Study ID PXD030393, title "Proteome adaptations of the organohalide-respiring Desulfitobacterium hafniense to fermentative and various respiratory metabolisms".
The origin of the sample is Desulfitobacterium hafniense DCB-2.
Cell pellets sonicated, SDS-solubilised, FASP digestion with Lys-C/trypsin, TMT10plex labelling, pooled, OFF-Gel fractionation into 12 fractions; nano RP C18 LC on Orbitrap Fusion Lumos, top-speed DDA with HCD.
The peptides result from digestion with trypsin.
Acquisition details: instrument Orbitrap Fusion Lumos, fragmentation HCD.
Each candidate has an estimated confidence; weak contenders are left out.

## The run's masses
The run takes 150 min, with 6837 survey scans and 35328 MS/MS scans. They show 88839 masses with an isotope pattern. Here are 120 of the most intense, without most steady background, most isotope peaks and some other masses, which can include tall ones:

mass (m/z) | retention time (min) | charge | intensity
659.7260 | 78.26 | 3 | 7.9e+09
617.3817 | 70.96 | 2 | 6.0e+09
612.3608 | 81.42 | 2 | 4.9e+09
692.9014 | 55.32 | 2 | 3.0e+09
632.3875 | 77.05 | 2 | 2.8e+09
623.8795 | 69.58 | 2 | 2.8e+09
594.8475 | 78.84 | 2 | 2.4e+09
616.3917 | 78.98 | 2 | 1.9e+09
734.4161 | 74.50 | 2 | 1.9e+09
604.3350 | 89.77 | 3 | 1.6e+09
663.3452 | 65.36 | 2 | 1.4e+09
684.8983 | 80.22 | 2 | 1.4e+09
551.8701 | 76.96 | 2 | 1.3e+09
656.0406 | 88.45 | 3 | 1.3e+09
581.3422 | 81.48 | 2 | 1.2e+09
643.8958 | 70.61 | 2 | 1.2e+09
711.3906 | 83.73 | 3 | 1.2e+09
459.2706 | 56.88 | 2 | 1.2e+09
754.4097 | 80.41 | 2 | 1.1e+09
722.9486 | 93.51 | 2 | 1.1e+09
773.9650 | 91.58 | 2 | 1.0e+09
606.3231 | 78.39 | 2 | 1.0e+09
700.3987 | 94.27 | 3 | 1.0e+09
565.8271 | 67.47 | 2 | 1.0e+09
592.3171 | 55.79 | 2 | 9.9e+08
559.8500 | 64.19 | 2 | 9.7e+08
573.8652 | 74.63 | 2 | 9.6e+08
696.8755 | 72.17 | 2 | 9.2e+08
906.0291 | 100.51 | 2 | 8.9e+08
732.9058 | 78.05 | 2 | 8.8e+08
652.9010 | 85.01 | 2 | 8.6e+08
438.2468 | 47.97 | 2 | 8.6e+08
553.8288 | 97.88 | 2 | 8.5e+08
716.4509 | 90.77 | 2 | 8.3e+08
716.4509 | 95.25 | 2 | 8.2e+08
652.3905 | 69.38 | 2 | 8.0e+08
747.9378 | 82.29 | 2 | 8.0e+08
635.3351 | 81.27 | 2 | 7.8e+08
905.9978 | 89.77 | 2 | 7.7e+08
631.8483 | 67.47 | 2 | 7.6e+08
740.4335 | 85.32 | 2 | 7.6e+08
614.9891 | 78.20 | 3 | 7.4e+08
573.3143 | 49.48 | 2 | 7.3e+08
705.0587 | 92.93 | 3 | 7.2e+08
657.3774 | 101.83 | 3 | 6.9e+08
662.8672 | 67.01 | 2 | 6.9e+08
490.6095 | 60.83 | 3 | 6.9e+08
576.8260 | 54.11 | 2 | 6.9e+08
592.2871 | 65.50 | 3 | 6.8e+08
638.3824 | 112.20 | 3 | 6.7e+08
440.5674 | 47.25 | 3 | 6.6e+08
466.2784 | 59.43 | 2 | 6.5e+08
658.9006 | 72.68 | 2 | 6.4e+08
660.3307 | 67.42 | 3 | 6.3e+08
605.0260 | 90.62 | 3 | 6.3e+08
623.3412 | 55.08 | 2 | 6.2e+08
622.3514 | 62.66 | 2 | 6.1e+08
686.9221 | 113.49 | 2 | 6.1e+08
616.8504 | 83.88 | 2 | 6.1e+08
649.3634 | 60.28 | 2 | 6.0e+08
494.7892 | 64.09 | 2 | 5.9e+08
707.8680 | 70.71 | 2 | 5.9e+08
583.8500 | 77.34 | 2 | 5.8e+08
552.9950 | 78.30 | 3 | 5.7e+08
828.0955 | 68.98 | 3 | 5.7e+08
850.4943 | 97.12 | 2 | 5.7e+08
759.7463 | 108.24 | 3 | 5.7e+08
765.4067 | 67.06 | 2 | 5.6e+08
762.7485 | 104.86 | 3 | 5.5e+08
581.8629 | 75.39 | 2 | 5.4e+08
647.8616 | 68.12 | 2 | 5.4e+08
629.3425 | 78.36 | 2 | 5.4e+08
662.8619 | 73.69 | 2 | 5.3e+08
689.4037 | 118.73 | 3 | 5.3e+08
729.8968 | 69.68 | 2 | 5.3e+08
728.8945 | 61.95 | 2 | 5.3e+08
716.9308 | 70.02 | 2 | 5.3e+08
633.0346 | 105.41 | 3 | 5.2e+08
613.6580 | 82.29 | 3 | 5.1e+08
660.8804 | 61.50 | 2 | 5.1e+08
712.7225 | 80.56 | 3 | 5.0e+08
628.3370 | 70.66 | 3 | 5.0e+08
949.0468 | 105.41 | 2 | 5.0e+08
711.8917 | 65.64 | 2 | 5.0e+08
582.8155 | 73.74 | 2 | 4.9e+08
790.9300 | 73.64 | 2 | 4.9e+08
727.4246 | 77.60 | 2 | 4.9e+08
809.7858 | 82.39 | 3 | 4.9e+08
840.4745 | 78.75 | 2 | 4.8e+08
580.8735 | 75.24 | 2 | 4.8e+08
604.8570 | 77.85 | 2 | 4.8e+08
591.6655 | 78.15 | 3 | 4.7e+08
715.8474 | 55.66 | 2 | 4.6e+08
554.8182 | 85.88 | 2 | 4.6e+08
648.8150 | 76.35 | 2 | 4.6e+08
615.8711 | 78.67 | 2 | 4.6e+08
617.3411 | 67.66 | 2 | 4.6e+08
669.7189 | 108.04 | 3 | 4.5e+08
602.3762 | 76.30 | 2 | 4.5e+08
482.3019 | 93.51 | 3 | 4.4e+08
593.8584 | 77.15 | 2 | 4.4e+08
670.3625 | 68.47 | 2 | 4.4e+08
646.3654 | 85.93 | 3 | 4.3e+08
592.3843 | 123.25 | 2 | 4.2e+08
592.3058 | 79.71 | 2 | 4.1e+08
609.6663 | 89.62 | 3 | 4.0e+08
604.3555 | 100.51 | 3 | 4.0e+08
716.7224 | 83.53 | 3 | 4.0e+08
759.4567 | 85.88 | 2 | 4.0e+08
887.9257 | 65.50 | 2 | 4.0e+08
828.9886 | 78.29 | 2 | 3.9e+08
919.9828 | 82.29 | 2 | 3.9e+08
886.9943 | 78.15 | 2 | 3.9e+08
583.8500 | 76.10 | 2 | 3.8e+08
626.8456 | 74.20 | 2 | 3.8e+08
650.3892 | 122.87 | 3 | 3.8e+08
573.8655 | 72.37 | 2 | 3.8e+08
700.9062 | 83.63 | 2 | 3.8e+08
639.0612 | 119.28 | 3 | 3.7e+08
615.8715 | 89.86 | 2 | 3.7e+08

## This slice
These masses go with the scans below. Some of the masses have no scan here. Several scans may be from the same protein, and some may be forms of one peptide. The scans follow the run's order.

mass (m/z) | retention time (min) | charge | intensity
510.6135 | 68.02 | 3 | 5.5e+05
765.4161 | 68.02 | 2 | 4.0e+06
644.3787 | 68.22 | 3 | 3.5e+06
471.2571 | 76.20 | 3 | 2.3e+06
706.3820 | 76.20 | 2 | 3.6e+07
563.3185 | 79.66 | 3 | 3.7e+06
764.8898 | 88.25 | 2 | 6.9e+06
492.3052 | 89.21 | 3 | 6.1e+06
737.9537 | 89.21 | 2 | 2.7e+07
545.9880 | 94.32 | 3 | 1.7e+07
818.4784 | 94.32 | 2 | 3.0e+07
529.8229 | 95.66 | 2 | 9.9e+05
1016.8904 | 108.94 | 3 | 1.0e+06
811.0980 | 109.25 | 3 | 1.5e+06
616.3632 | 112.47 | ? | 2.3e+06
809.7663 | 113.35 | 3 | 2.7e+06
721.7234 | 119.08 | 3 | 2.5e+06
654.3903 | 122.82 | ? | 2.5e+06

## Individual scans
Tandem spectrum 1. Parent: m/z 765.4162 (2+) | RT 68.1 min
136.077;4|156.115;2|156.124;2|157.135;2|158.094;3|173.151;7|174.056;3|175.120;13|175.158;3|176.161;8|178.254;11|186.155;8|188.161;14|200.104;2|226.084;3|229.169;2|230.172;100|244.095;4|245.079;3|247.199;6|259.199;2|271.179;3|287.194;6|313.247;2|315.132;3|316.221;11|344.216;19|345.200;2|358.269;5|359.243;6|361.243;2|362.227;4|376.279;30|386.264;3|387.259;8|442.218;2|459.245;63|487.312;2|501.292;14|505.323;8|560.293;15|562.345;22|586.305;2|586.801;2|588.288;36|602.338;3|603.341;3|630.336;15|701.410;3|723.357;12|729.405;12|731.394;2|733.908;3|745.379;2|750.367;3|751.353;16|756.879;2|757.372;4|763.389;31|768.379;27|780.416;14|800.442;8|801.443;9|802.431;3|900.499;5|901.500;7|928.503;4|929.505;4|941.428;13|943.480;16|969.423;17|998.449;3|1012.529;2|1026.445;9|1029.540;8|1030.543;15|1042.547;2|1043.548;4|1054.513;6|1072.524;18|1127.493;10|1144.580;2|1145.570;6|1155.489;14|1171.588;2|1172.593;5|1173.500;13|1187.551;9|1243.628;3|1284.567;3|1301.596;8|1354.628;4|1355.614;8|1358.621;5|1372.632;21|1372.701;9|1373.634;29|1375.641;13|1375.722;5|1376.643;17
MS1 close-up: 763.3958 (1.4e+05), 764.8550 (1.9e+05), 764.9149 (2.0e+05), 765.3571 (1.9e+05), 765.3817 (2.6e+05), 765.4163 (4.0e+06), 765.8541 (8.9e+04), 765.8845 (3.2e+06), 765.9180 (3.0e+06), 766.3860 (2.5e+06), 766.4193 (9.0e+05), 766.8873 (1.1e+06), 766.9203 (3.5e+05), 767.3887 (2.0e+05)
Matches:
* (tmt)-GVDEVAQNEALR (strong, 90%)
From: Smf/DprA SLOG domain-containing protein (Dhaf_0674, B8FVV3)
Assigned peaks:
175.120 y1
359.243 y3
602.338 y5
900.499 y8
1029.540 y9
1144.580 y10
287.194 b1
386.264 b2
501.292 b3
630.336 b4
729.405 b5
800.442 b6
928.503 b7
1042.547 b8
1171.588 b9
158.094 y1-NH3
271.179 y2-NH3
259.199 a1
358.269 a2
701.410 a5
230.172 intact tag
929.505 b7 isotope

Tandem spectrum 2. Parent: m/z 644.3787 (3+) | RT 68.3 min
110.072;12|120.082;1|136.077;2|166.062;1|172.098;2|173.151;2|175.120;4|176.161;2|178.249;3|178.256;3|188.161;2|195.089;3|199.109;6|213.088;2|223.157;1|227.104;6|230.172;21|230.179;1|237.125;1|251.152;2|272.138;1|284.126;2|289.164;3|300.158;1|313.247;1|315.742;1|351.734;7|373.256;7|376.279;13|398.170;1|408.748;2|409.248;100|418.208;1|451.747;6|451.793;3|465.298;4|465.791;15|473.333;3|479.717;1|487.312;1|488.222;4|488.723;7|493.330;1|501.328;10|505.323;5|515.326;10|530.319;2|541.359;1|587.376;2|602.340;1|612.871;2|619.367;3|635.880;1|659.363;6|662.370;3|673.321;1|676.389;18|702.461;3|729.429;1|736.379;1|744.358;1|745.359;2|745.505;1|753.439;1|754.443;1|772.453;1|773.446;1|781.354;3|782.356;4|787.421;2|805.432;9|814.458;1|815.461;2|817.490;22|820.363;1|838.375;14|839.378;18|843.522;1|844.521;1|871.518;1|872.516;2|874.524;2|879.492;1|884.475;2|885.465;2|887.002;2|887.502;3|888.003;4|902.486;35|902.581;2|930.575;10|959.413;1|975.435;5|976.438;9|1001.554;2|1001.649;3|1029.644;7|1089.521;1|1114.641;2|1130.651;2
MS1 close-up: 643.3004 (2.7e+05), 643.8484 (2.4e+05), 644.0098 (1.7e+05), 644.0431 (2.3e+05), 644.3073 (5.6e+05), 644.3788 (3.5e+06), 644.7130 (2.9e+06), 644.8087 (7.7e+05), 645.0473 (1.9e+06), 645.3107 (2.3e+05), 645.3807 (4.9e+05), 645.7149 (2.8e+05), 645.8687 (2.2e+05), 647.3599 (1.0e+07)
Matches:
* (tmt)-K(tmt)DDIVPEGNEK(tmt) (very strong, 99%)
From: Smf/DprA SLOG domain-containing protein (Dhaf_0674, B8FVV3)
Assigned peaks:
376.279 y1
505.323 y2
619.367 y3
676.389 y4
805.432 y5
902.486 y6
451.747 y6++
1001.554 y7
1114.641 y8
702.461 b2
351.734 b2++
817.490 b3
409.248 b3++
930.575 b4
465.791 b4++
1029.644 b5
515.326 b5++
487.312 y2-H2O
602.340 y3-NH3
659.363 y4-NH3
787.421 y5-H2O
884.475 y6-H2O
885.465 y6-NH3
902.581 a4
1001.649 a5
199.109 internal-PE-CO
227.104 internal-PE
284.126 internal-PEG
398.170 internal-PEGN
230.172 intact tag

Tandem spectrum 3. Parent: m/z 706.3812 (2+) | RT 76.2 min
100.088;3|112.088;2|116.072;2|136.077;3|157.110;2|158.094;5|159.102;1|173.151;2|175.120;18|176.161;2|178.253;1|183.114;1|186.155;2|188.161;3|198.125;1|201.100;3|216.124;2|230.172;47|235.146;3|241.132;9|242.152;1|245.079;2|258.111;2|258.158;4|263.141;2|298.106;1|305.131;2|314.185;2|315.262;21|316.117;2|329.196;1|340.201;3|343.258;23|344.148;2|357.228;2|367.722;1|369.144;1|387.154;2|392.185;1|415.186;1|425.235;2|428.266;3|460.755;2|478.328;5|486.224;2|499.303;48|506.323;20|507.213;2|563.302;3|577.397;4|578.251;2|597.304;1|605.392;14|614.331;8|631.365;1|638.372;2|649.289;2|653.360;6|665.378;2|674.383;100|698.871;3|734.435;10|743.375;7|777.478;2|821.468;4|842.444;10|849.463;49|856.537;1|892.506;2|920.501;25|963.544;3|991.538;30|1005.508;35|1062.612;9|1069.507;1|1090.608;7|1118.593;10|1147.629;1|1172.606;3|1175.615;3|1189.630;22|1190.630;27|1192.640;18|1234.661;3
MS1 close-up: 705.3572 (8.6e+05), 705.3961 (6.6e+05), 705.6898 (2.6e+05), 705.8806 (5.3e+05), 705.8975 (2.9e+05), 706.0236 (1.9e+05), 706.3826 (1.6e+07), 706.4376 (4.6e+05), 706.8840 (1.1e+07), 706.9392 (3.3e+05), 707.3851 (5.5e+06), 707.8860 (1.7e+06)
Matches:
* (tmt)-IYVEDAAVM(ox)R (very strong, 99%)
From: Anti-sigma factor antagonist (Dhaf_4431, B8FVN4)
Assigned peaks:
175.120 y1
563.302 y5
1069.507 y9
343.258 b1
506.323 b2
605.392 b3
734.435 b4
849.463 b5
920.501 b6
991.538 b7
1090.608 b8
157.110 y1-H2O
158.094 y1-NH3
258.158 y2-CH4SO
305.131 y2-NH3
357.228 y3-CH4SO
428.266 y4-CH4SO
499.303 y5-CH4SO
614.331 y6-CH4SO
743.375 y7-CH4SO
842.444 y8-CH4SO
1005.508 y9-CH4SO
315.262 a1
478.328 a2
577.397 a3
821.468 a5
892.506 a6
963.544 a7
1062.612 a8
674.383 prec-CH4SO++
242.152 internal-AAV
258.111 internal-DAA
298.106 internal-EDA-H2O
316.117 internal-EDA
344.148 internal-VED
387.154 internal-EDAA
392.185 internal-YVE
415.186 internal-VEDA
507.213 internal-YVED
112.088 Imm-R-NH3
136.077 Imm-Y
230.172 intact tag

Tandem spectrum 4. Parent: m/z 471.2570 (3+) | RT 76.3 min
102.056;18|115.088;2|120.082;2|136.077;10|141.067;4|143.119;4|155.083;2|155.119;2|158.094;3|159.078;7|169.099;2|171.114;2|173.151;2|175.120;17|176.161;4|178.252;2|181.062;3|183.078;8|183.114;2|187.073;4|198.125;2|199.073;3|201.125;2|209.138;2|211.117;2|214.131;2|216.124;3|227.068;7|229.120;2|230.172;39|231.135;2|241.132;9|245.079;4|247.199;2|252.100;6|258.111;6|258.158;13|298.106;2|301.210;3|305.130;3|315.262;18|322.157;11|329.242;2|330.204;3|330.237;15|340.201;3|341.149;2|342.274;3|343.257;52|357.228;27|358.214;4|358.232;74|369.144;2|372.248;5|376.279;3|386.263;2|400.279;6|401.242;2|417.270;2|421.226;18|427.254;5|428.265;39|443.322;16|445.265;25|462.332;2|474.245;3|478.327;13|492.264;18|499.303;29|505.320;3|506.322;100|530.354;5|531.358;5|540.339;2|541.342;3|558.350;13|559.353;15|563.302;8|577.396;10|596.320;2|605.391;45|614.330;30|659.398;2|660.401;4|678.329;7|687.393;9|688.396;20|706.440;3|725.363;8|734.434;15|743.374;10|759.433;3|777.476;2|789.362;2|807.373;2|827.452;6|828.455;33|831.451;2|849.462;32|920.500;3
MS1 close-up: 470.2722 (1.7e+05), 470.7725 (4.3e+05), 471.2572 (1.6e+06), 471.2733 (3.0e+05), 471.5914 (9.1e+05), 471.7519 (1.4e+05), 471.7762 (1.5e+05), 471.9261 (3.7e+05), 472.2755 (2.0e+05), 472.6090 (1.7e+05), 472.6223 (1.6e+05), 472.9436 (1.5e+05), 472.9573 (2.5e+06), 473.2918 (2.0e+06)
Same neutral mass as scan 3, in a different charge state and at about the same time. Shared peaks include that scan's b1, b2, b3, b4, b5, b6, y1 and y5.
Matches:
* (tmt)-IYVEDAAVM(ox)R (very strong, 99%)
From: Anti-sigma factor antagonist (Dhaf_4431, B8FVN4)
Assigned peaks:
175.120 y1
322.157 y2
421.226 y3
211.117 y3++
492.264 y4
563.302 y5
678.329 y6
807.373 y7
343.257 b1
506.322 b2
605.391 b3
734.434 b4
849.462 b5
920.500 b6
158.094 y1-NH3
258.158 y2-CH4SO
305.130 y2-NH3
357.228 y3-CH4SO
428.265 y4-CH4SO
499.303 y5-CH4SO
614.330 y6-CH4SO
743.374 y7-CH4SO
789.362 y7-H2O
831.451 b5-H2O
315.262 a1
478.327 a2
577.396 a3
706.440 a4
258.111 internal-DAA
102.056 Imm-E
136.077 Imm-Y
230.172 intact tag

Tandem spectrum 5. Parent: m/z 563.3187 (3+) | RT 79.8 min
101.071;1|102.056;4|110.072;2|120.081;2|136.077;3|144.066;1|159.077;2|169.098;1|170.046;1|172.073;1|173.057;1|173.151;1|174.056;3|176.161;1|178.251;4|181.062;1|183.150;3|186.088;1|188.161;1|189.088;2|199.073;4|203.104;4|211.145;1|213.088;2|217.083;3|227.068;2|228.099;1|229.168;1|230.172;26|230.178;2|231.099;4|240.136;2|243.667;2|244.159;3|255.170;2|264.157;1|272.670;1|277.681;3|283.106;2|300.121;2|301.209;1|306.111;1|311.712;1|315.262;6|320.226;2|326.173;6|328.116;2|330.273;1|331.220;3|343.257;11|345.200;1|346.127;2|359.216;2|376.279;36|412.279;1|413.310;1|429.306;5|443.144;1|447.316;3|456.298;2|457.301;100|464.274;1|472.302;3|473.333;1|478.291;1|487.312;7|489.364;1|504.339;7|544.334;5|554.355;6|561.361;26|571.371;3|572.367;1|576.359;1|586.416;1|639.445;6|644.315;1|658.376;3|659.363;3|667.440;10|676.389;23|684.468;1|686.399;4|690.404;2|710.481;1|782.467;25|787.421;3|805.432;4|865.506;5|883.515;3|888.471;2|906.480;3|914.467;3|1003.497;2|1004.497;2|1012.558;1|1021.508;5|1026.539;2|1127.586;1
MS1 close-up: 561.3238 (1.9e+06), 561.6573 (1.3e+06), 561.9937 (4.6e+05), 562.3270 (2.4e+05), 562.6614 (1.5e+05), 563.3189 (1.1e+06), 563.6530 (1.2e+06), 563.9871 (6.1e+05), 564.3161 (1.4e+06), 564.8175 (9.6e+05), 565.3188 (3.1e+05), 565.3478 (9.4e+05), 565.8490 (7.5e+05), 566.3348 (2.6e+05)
Matches:
* (tmt)-INPLDTEDGQK(tmt) (very strong, 99%)
From: Citryl-CoA lyase (Dhaf_4207, B8FTX2)
Assigned peaks:
376.279 y1
504.339 y2
561.361 y3
676.389 y4
805.432 y5
906.480 y6
1021.508 y7
343.257 b1
457.301 b2
554.355 b3
667.440 b4
782.467 b5
883.515 b6
1012.558 b7
1127.586 b8
487.312 y2-NH3
244.159 y2-NH3++
544.334 y3-NH3
272.670 y3-NH3++
658.376 y4-H2O
659.363 y4-NH3
787.421 y5-H2O
888.471 y6-H2O
1003.497 y7-H2O
865.506 b6-H2O
315.262 a1
429.306 a2
639.445 a4
173.057 internal-DG
183.150 internal-PL-CO
186.088 internal-GQ
189.088 internal-DT-CO
199.073 internal-DT-H2O
203.104 internal-TE-CO
211.145 internal-PL
213.088 internal-TE-H2O
217.083 internal-DT
231.099 internal-TE
326.173 internal-PLD
328.116 internal-DTE-H2O
346.127 internal-DTE
101.071 Imm-Q
102.056 Imm-E
230.172 intact tag
1004.497 y7-H2O isotope

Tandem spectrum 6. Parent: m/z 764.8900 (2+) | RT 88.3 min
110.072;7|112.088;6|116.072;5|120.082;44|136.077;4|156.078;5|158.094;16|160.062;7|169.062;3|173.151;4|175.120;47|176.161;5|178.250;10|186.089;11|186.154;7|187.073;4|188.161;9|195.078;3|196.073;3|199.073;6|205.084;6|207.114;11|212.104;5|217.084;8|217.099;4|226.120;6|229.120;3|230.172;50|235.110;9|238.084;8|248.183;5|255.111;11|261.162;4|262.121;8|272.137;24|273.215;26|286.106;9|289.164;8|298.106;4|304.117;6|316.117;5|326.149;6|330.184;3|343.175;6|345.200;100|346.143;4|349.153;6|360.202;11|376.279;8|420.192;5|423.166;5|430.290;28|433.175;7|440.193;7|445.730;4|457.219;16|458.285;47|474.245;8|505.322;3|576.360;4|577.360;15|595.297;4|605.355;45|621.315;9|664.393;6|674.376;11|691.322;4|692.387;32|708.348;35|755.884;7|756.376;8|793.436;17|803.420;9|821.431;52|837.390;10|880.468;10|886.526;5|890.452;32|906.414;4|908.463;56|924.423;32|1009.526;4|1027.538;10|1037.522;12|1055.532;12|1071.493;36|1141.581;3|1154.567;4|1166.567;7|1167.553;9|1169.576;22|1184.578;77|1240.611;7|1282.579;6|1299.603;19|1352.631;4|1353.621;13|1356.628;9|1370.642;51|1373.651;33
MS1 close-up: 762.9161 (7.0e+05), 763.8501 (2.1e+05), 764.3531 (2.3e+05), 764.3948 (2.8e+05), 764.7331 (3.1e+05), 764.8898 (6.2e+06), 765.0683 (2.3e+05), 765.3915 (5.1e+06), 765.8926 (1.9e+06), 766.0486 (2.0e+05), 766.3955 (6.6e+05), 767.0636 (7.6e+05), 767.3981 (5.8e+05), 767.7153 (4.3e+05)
Matches:
* (tmt)-DLFSESFNANR (very strong, 99%)
From: Smf/DprA SLOG domain-containing protein (Dhaf_0674, B8FVV3)
Assigned peaks:
175.120 y1
289.164 y2
360.202 y3
474.245 y4
621.315 y5
708.348 y6
837.390 y7
924.423 y8
1071.493 y9
1184.578 y10
345.200 b1
458.285 b2
605.355 b3
692.387 b4
821.431 b5
908.463 b6
1055.532 b7
1169.576 b8
1240.611 b9
158.094 y1-NH3
272.137 y2-NH3
343.175 y3-NH3
457.219 y4-NH3
691.322 y6-NH3
906.414 y8-H2O
1166.567 y10-H2O
1167.553 y10-NH3
674.376 b4-H2O
803.420 b5-H2O
890.452 b6-H2O
1037.522 b7-H2O
430.290 a2
577.360 a3
664.393 a4
793.436 a5
880.468 a6
1027.538 a7
1141.581 a8
755.884 prec-H2O++
756.376 prec-NH3++
186.089 internal-NA
199.073 internal-SE-H2O
207.114 internal-FS-CO
217.084 internal-SE
217.099 internal-FS-H2O
235.110 internal-FS
261.162 internal-LF
262.121 internal-FN
286.106 internal-SES-H2O
304.117 internal-SES
349.153 internal-SFN
420.192 internal-SFNA
112.088 Imm-R-NH3
120.082 Imm-F
230.172 intact tag

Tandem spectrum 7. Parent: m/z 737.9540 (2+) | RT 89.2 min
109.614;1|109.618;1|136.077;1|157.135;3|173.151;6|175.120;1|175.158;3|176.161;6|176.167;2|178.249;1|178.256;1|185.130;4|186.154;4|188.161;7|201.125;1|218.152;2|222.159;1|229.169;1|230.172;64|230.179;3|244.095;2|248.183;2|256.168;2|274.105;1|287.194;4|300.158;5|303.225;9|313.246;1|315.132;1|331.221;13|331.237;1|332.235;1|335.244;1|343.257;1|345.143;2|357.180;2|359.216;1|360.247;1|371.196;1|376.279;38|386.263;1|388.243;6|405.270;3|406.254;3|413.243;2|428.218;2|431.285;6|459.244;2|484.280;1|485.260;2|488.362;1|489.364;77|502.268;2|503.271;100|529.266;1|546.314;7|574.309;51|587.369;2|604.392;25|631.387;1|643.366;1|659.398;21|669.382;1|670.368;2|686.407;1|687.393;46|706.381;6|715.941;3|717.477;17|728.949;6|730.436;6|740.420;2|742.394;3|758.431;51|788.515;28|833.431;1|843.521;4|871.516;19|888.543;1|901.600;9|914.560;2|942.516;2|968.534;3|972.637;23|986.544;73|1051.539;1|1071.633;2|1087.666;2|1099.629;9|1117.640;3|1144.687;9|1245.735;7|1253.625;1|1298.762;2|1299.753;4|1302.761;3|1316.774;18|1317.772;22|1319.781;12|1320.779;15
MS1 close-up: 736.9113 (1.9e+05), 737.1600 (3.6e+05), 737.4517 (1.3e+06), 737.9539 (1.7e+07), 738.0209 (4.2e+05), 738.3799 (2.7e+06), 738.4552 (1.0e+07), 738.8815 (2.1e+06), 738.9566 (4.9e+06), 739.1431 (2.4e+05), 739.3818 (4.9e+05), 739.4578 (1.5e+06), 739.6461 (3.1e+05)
Matches:
* (tmt)-TGDAIAIDIK(tmt) (very strong, 99%)
From: 5-carboxymethyl-2-hydroxymuconate Delta-isomerase (Dhaf_3056, B8G018)
Assigned peaks:
376.279 y1
489.364 y2
604.392 y3
717.477 y4
788.515 y5
901.600 y6
972.637 y7
1087.666 y8
1144.687 y9
331.221 b1
388.243 b2
503.271 b3
574.309 b4
687.393 b5
758.431 b6
871.516 b7
986.544 b8
1099.629 b9
587.369 y3-NH3
485.260 b3-H2O
669.382 b5-H2O
740.420 b6-H2O
968.534 b8-H2O
303.225 a1
360.247 a2
546.314 a4
659.398 a5
730.436 a6
843.521 a7
1071.633 a9
728.949 prec-H2O++
157.135 internal-AI-CO
185.130 internal-AI
244.095 internal-GDA
256.168 internal-AIA
300.158 internal-DAI
357.180 internal-GDAI
371.196 internal-DAIA
413.243 internal-IAID
230.172 intact tag

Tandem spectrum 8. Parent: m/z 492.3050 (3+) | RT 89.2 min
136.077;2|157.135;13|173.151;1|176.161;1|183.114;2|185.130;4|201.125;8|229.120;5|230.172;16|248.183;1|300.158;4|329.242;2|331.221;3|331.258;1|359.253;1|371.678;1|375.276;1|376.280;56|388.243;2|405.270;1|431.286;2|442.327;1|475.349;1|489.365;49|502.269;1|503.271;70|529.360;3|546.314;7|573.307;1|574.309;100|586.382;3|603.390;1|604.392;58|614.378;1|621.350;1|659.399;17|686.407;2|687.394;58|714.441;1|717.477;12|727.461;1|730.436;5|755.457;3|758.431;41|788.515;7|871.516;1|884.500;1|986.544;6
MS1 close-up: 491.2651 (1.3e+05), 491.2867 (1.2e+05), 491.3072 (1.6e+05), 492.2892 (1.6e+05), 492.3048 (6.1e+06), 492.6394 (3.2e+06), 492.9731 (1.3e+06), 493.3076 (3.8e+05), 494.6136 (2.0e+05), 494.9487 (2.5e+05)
The same neutral mass as scan 7, at another charge and at about the same time. The peaks in common include that scan's b6, b7, b8, y1, y2, y3, y4 and y5.
Matches:
* (tmt)-TGDAIAIDIK(tmt) (very strong, 99%)
From: 5-carboxymethyl-2-hydroxymuconate Delta-isomerase (Dhaf_3056, B8G018)
Assigned peaks:
376.280 y1
489.365 y2
604.392 y3
717.477 y4
788.515 y5
331.221 b1
388.243 b2
503.271 b3
574.309 b4
687.394 b5
758.431 b6
871.516 b7
986.544 b8
359.253 y1-NH3
586.382 y3-H2O
546.314 a4
659.399 a5
730.436 a6
157.135 internal-AI-CO
185.130 internal-AI
201.125 internal-ID-CO
229.120 internal-ID
300.158 internal-DAI
230.172 intact tag

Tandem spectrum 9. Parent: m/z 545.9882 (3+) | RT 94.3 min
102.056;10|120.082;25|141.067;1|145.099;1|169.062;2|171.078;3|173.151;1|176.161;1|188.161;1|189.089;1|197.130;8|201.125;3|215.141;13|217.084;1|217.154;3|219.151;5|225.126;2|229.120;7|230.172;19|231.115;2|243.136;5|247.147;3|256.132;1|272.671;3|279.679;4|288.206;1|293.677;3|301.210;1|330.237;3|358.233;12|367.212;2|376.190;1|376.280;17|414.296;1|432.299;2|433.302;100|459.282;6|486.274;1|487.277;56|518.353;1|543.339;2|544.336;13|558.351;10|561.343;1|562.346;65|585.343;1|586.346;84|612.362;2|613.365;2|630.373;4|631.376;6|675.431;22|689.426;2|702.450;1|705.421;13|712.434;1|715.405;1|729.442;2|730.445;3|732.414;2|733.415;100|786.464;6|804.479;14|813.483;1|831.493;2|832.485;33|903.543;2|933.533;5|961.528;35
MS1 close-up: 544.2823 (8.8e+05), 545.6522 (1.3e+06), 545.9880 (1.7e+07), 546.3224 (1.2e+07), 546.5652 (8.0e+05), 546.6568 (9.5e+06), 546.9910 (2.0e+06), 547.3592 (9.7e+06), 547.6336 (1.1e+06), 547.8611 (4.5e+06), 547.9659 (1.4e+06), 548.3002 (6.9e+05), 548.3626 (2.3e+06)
Matches:
* (tmt)-QEVFVELEGK(tmt) (very strong, 99%)
From: Anti-sigma factor antagonist (Dhaf_4431, B8FVN4)
Assigned peaks:
376.280 y1
433.302 y2
217.154 y2++
562.346 y3
675.431 y4
804.479 y5
903.543 y6
358.233 b1
487.277 b2
586.346 b3
733.415 b4
832.485 b5
961.528 b6
544.336 y3-H2O
272.671 y3-H2O++
786.464 y5-H2O
715.405 b4-H2O
330.237 a1
459.282 a2
558.351 a3
705.421 a4
933.533 a6
201.125 internal-EV-CO
215.141 internal-EL-CO
219.151 internal-VF-CO
225.126 internal-EL-H2O
229.120 internal-EV
243.136 internal-EL
247.147 internal-VF
376.190 internal-EVF
102.056 Imm-E
120.082 Imm-F
230.172 intact tag

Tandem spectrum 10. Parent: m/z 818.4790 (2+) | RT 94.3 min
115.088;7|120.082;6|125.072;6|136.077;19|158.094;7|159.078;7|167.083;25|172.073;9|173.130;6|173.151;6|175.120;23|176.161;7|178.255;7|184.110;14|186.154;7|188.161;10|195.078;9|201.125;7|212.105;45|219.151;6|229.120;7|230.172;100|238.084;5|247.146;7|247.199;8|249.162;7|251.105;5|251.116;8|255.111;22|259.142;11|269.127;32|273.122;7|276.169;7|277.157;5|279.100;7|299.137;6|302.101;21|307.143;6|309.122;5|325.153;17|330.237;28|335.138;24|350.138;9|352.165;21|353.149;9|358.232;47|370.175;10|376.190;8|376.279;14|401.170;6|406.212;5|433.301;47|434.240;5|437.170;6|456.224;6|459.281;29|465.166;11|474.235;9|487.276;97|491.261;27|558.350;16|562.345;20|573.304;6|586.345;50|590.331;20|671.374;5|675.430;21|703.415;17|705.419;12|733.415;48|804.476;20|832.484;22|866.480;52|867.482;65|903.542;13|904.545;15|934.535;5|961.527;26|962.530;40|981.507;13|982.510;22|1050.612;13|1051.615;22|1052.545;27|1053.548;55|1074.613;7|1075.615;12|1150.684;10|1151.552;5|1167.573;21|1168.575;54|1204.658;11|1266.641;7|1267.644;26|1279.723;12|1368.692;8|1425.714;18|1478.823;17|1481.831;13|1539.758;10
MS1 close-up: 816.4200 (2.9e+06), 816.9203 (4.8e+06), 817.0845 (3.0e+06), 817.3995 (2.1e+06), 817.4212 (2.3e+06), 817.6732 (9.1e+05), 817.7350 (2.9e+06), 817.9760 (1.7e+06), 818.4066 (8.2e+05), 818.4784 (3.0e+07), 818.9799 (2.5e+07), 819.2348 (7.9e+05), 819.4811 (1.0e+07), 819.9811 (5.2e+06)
The same neutral mass as scan 9, at another charge and at about the same time. Shared peaks include scan 9's b5, b6, y1, y2, y3, y4, y5 and y6.
Matches:
* (tmt)-QEVFVELEGK(tmt) (very strong, 99%)
From: Anti-sigma factor antagonist (Dhaf_4431, B8FVN4)
Assigned peaks:
376.279 y1
433.301 y2
562.345 y3
675.430 y4
804.476 y5
903.542 y6
1050.612 y7
358.232 b1
487.276 b2
586.345 b3
733.415 b4
832.484 b5
961.527 b6
1074.613 b7
330.237 a1
459.281 a2
558.350 a3
705.419 a4
376.190 internal-EVF
120.082 Imm-F
230.172 intact tag

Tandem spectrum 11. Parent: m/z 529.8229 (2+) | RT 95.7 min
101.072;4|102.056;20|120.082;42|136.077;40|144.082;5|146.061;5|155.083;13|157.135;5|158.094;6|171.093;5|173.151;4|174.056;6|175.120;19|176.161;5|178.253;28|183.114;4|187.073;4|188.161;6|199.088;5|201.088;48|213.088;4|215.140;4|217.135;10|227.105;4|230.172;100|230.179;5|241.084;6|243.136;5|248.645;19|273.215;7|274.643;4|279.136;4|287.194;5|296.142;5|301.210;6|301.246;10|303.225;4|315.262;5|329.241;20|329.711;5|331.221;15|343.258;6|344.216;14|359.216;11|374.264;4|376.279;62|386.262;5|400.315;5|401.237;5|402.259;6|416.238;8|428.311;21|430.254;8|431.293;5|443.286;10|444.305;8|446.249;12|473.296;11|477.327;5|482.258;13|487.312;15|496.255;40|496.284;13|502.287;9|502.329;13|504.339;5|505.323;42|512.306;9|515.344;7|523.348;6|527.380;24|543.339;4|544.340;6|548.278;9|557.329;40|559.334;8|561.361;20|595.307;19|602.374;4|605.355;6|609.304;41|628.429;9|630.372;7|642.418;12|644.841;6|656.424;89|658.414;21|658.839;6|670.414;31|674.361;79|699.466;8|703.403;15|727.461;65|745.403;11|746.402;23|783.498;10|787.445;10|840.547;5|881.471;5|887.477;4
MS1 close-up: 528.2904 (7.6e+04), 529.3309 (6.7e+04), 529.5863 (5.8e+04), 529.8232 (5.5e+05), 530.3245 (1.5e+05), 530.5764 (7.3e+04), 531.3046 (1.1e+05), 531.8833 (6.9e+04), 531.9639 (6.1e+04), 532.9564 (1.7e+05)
Matches: no peptide assigned

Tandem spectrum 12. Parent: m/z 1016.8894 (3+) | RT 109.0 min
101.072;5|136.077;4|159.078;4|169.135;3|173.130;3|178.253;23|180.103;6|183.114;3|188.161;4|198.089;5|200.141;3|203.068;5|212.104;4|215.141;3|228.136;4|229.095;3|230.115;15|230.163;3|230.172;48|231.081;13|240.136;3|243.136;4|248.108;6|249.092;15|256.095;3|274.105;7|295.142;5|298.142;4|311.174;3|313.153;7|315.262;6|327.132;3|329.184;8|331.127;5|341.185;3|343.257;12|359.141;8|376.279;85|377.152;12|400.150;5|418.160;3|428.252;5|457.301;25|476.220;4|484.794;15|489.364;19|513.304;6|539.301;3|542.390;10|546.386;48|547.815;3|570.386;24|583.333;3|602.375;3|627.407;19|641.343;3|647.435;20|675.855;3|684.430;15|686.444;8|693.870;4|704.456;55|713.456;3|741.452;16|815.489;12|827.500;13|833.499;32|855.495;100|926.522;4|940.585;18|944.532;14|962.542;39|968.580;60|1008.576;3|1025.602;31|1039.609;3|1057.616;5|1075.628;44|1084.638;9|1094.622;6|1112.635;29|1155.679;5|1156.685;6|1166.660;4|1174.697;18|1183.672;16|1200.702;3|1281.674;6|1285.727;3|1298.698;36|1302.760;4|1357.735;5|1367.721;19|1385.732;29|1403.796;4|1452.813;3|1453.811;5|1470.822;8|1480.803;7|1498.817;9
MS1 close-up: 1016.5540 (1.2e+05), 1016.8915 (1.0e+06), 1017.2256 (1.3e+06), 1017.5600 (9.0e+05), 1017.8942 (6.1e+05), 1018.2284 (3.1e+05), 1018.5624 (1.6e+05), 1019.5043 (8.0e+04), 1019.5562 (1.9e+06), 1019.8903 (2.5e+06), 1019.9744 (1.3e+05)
Matches:
* (tmt)-LNLGGGNIGSADSIM(ox)TQVLEEGTGIK(tmt) (very strong, 99%)
From: Uncharacterized protein (Dhaf_2078, B8FRX7)
Assigned peaks:
376.279 y1
489.364 y2
546.386 y3
647.435 y4
704.456 y5
833.499 y6
962.542 y7
1075.628 y8
1174.697 y9
1302.760 y10
1403.796 y11
343.257 b1
457.301 b2
570.386 b3
627.407 b4
684.430 b5
741.452 b6
855.495 b7
968.580 b8
1025.602 b9
1112.635 b10
1183.672 b11
1298.698 b12
1385.732 b13
1498.817 b14
686.444 y5-H2O
815.489 y6-H2O
944.532 y7-H2O
1057.616 y8-H2O
1156.685 y9-H2O
1285.727 y10-NH3
1008.576 b9-NH3
1094.622 b10-H2O
1281.674 b12-NH3
1367.721 b13-H2O
1480.803 b14-H2O
315.262 a1
542.390 a3
713.456 a6
827.500 a7
940.585 a8
1084.638 a10
1155.679 a11
1357.735 a13
1470.822 a14
159.078 internal-SA
200.141 internal-NL-CO
203.068 internal-DS
212.104 internal-TQ-H2O
215.141 internal-LE-CO
228.136 internal-NL
229.095 internal-GGN
230.115 internal-TQ
231.081 internal-M(ox)T-H2O
243.136 internal-LE
249.092 internal-M(ox)T
256.095 internal-SAD-H2O
274.105 internal-SAD
311.174 internal-TQV-H2O
329.184 internal-TQV
331.127 internal-GSAD
359.141 internal-M(ox)TQ-H2O
377.152 internal-M(ox)TQ
476.220 internal-M(ox)TQV
101.072 Imm-Q
230.172 intact tag

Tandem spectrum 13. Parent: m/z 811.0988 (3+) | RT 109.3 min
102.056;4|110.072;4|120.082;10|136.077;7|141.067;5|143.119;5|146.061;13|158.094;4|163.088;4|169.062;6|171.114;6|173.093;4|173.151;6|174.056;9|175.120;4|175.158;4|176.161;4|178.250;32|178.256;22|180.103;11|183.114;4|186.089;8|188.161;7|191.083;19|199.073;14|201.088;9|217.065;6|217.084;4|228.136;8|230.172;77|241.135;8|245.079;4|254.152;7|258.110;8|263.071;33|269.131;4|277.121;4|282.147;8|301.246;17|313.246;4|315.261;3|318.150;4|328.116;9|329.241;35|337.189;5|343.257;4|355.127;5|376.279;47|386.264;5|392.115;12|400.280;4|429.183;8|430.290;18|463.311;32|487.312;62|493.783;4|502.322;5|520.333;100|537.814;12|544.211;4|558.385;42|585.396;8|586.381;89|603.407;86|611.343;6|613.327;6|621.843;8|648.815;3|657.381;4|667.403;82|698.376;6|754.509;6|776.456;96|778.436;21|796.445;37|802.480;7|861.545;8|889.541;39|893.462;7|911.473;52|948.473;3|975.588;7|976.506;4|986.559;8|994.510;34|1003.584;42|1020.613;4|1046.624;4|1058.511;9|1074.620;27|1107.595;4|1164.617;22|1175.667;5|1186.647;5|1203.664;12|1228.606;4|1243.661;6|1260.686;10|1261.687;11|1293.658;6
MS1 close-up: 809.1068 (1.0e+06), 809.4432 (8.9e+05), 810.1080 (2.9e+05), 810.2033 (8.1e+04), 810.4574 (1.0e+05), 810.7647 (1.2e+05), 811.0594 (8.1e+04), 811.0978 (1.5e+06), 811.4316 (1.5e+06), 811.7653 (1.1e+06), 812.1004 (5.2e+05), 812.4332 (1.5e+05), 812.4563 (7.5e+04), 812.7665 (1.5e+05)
Matches:
* (tmt)-VTGVW(kyn)LNAEGLM(ox)DEFGSK(tmt) (strong, 90%)
From: Citryl-CoA lyase (Dhaf_4207, B8FTX2)
Assigned peaks:
376.279 y1
463.311 y2
520.333 y3
667.403 y4
796.445 y5
911.473 y6
1058.511 y7
1228.606 y9
329.241 b1
430.290 b2
487.312 b3
586.381 b4
776.456 b5
889.541 b6
1003.584 b7
1074.620 b8
1203.664 b9
1260.686 b10
502.322 y3-H2O
778.436 y5-H2O
893.462 y6-H2O
994.510 y7-CH4SO
1107.595 y8-CH4SO
1164.617 y9-CH4SO
1293.658 y10-CH4SO
986.559 b7-NH3
1186.647 b9-NH3
1243.661 b10-NH3
301.246 a1
558.385 a4
861.545 a6
975.588 a7
1046.624 a8
1175.667 a9
143.119 internal-GL-CO
158.094 internal-NA-CO
171.114 internal-GL
173.093 internal-AE-CO
186.089 internal-NA
201.088 internal-AE
217.084 internal-DE-CO
228.136 internal-LN
245.079 internal-DE
258.110 internal-AEG
263.071 internal-M(ox)D
277.121 internal-EF
318.150 internal-GLM(ox)
392.115 internal-M(ox)DE
102.056 Imm-E
120.082 Imm-F
230.172 intact tag
1261.687 b10 isotope

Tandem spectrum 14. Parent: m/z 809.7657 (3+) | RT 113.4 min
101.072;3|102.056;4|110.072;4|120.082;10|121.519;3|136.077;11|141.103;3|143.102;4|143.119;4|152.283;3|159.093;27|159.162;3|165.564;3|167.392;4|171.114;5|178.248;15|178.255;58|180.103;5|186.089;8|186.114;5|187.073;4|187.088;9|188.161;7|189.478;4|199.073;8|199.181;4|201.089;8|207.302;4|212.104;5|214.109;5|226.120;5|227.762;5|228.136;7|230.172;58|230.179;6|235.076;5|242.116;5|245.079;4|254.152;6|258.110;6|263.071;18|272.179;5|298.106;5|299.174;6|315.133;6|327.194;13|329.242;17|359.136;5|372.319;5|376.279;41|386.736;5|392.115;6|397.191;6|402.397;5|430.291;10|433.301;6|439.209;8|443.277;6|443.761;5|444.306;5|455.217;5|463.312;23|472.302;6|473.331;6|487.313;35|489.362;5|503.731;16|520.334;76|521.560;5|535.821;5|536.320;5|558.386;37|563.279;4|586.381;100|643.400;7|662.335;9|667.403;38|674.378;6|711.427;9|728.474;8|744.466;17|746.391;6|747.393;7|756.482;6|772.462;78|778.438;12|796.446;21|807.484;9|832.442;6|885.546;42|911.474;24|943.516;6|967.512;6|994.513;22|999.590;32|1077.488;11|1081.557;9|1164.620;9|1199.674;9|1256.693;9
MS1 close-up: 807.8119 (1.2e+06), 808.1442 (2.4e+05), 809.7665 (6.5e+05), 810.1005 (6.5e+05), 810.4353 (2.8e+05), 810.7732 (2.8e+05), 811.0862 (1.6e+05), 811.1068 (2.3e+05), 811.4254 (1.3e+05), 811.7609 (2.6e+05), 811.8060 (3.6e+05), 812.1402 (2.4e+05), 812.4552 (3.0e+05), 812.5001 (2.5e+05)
Against scan 13, this peptide measures about 4.00 Da lighter. Recurring here: scan 13's b3, b4, y1, y2, y3, y4, y5 and y6. Shifted by that mass: scan 13's b5 to 772.462, b6 to 885.546, b7 to 999.590, b9 to 1199.674, b10 to 1256.693.
Matches:
* (tmt)-VTGVWLNAEGLM(ox)DEFGSK(tmt) (very strong, 99%)
From: Citryl-CoA lyase (Dhaf_4207, B8FTX2)
Assigned peaks:
376.279 y1
463.312 y2
520.334 y3
667.403 y4
796.446 y5
911.474 y6
329.242 b1
430.291 b2
487.313 b3
586.381 b4
772.462 b5
885.546 b6
999.590 b7
1199.674 b9
1256.693 b10
778.438 y5-H2O
994.513 y7-CH4SO
1164.620 y9-CH4SO
558.386 a4
744.466 a5
143.119 internal-GL-CO
171.114 internal-GL
186.089 internal-NA
187.073 internal-EG
201.089 internal-AE
228.136 internal-LN
235.076 internal-M(ox)D-CO
245.079 internal-DE
258.110 internal-AEG
263.071 internal-M(ox)D
299.174 internal-LNA
315.133 internal-NAE
392.115 internal-M(ox)DE
102.056 Imm-E
120.082 Imm-F
159.093 Imm-W
230.172 intact tag

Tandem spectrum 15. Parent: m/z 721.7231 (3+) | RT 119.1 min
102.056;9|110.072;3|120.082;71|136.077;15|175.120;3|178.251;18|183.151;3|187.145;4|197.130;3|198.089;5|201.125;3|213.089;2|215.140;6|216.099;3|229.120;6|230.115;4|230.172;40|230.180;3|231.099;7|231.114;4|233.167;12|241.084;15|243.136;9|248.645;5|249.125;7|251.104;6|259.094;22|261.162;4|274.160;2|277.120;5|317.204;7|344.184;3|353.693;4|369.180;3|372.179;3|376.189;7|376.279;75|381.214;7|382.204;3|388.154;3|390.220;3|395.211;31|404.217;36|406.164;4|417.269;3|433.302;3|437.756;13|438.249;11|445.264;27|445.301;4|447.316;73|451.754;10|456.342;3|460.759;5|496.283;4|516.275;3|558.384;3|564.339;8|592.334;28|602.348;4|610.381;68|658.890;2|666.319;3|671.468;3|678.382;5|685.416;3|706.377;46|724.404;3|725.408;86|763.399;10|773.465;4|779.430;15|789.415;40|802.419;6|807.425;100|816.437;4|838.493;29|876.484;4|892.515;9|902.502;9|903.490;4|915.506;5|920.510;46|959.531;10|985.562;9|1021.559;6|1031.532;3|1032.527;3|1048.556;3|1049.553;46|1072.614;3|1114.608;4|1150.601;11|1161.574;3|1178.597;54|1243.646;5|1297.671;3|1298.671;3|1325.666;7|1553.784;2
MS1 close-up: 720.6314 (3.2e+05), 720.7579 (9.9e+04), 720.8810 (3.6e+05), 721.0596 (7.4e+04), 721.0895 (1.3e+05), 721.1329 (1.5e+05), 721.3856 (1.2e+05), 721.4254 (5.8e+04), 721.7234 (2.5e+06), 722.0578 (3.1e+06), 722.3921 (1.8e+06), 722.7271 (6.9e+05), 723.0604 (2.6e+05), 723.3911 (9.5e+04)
Matches:
* (tmt)-SQFNTIEEFIDYAK(tmt) (very strong, 99%)
From: Uncharacterized protein (Dhaf_2078, B8FRX7)
Assigned peaks:
376.279 y1
447.316 y2
610.381 y3
725.408 y4
838.493 y5
985.562 y6
1114.608 y7
1243.646 y8
317.204 b1
445.264 b2
592.334 b3
706.377 b4
807.425 b5
920.510 b6
1049.553 b7
1178.597 b8
1325.666 b9
1553.784 b11
789.415 b5-H2O
902.502 b6-H2O
903.490 b6-NH3
1032.527 b7-NH3
1161.574 b8-NH3
417.269 a2
564.339 a3
678.382 a4
779.430 a5
892.515 a6
1021.559 a7
1150.601 a8
1297.671 a9
187.145 internal-TI-CO
197.130 internal-TI-H2O
198.089 internal-NT-H2O
201.125 internal-ID-CO
215.140 internal-TI
216.099 internal-NT
229.120 internal-ID
231.099 internal-EE-CO
233.167 internal-FI-CO
241.084 internal-EE-H2O
243.136 internal-IE
249.125 internal-EF-CO
259.094 internal-EE
261.162 internal-FI
277.120 internal-EF
344.184 internal-TIE
372.179 internal-IEE
376.189 internal-FID
388.154 internal-EEF-H2O
406.164 internal-EEF
102.056 Imm-E
120.082 Imm-F
136.077 Imm-Y
230.172 intact tag
1298.671 a9 isotope

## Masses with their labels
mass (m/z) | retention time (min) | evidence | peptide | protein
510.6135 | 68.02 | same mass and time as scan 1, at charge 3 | (tmt)-GVDEVAQNEALR | Smf/DprA SLOG domain-containing protein (B8FVV3)
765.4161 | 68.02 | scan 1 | (tmt)-GVDEVAQNEALR | Smf/DprA SLOG domain-containing protein (B8FVV3)
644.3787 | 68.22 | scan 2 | (tmt)-K(tmt)DDIVPEGNEK(tmt) | Smf/DprA SLOG domain-containing protein (B8FVV3)
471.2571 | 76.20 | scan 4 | (tmt)-IYVEDAAVM(ox)R | Anti-sigma factor antagonist (B8FVN4)
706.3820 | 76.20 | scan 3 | (tmt)-IYVEDAAVM(ox)R | Anti-sigma factor antagonist (B8FVN4)
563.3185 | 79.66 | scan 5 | (tmt)-INPLDTEDGQK(tmt) | Citryl-CoA lyase (B8FTX2)
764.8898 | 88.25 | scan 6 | (tmt)-DLFSESFNANR | Smf/DprA SLOG domain-containing protein (B8FVV3)
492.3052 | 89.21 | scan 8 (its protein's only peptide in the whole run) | (tmt)-TGDAIAIDIK(tmt) | 5-carboxymethyl-2-hydroxymuconate Delta-isomerase (B8G018) (rests on one peptide)
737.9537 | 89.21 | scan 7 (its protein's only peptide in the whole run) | (tmt)-TGDAIAIDIK(tmt) | 5-carboxymethyl-2-hydroxymuconate Delta-isomerase (B8G018) (rests on one peptide)
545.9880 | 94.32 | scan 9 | (tmt)-QEVFVELEGK(tmt) | Anti-sigma factor antagonist (B8FVN4)
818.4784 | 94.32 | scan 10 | (tmt)-QEVFVELEGK(tmt) | Anti-sigma factor antagonist (B8FVN4)
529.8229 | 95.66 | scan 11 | no label | -
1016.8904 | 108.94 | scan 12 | (tmt)-LNLGGGNIGSADSIM(ox)TQVLEEGTGIK(tmt) | Uncharacterized protein (B8FRX7)
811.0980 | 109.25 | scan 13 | (tmt)-VTGVW(kyn)LNAEGLM(ox)DEFGSK(tmt) | Citryl-CoA lyase (B8FTX2)
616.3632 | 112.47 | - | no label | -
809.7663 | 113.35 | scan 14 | (tmt)-VTGVWLNAEGLM(ox)DEFGSK(tmt) | Citryl-CoA lyase (B8FTX2)
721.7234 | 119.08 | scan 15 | (tmt)-SQFNTIEEFIDYAK(tmt) | Uncharacterized protein (B8FRX7)
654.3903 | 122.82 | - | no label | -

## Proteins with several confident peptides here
- Scans 1, 2 and 6: 3 peptides of Smf/DprA SLOG domain-containing protein (Dhaf_0674, B8FVV3). These scans cover residues 175-186, 279-289 and 302-312 of its 413 residues.
- Scans 3, 4, 9 and 10: 2 peptides of Anti-sigma factor antagonist (Dhaf_4431, B8FVN4). These scans cover residues 10-29 of its 100 residues.
- Scans 5, 13 and 14: 2 peptides of Citryl-CoA lyase (Dhaf_4207, B8FTX2). These scans cover residues 68-78 and 147-164 of its 234 residues.
- Scans 12 and 15: 2 peptides of Uncharacterized protein (Dhaf_2078, B8FRX7). These scans cover residues 152-165 and 171-196 of its 341 residues.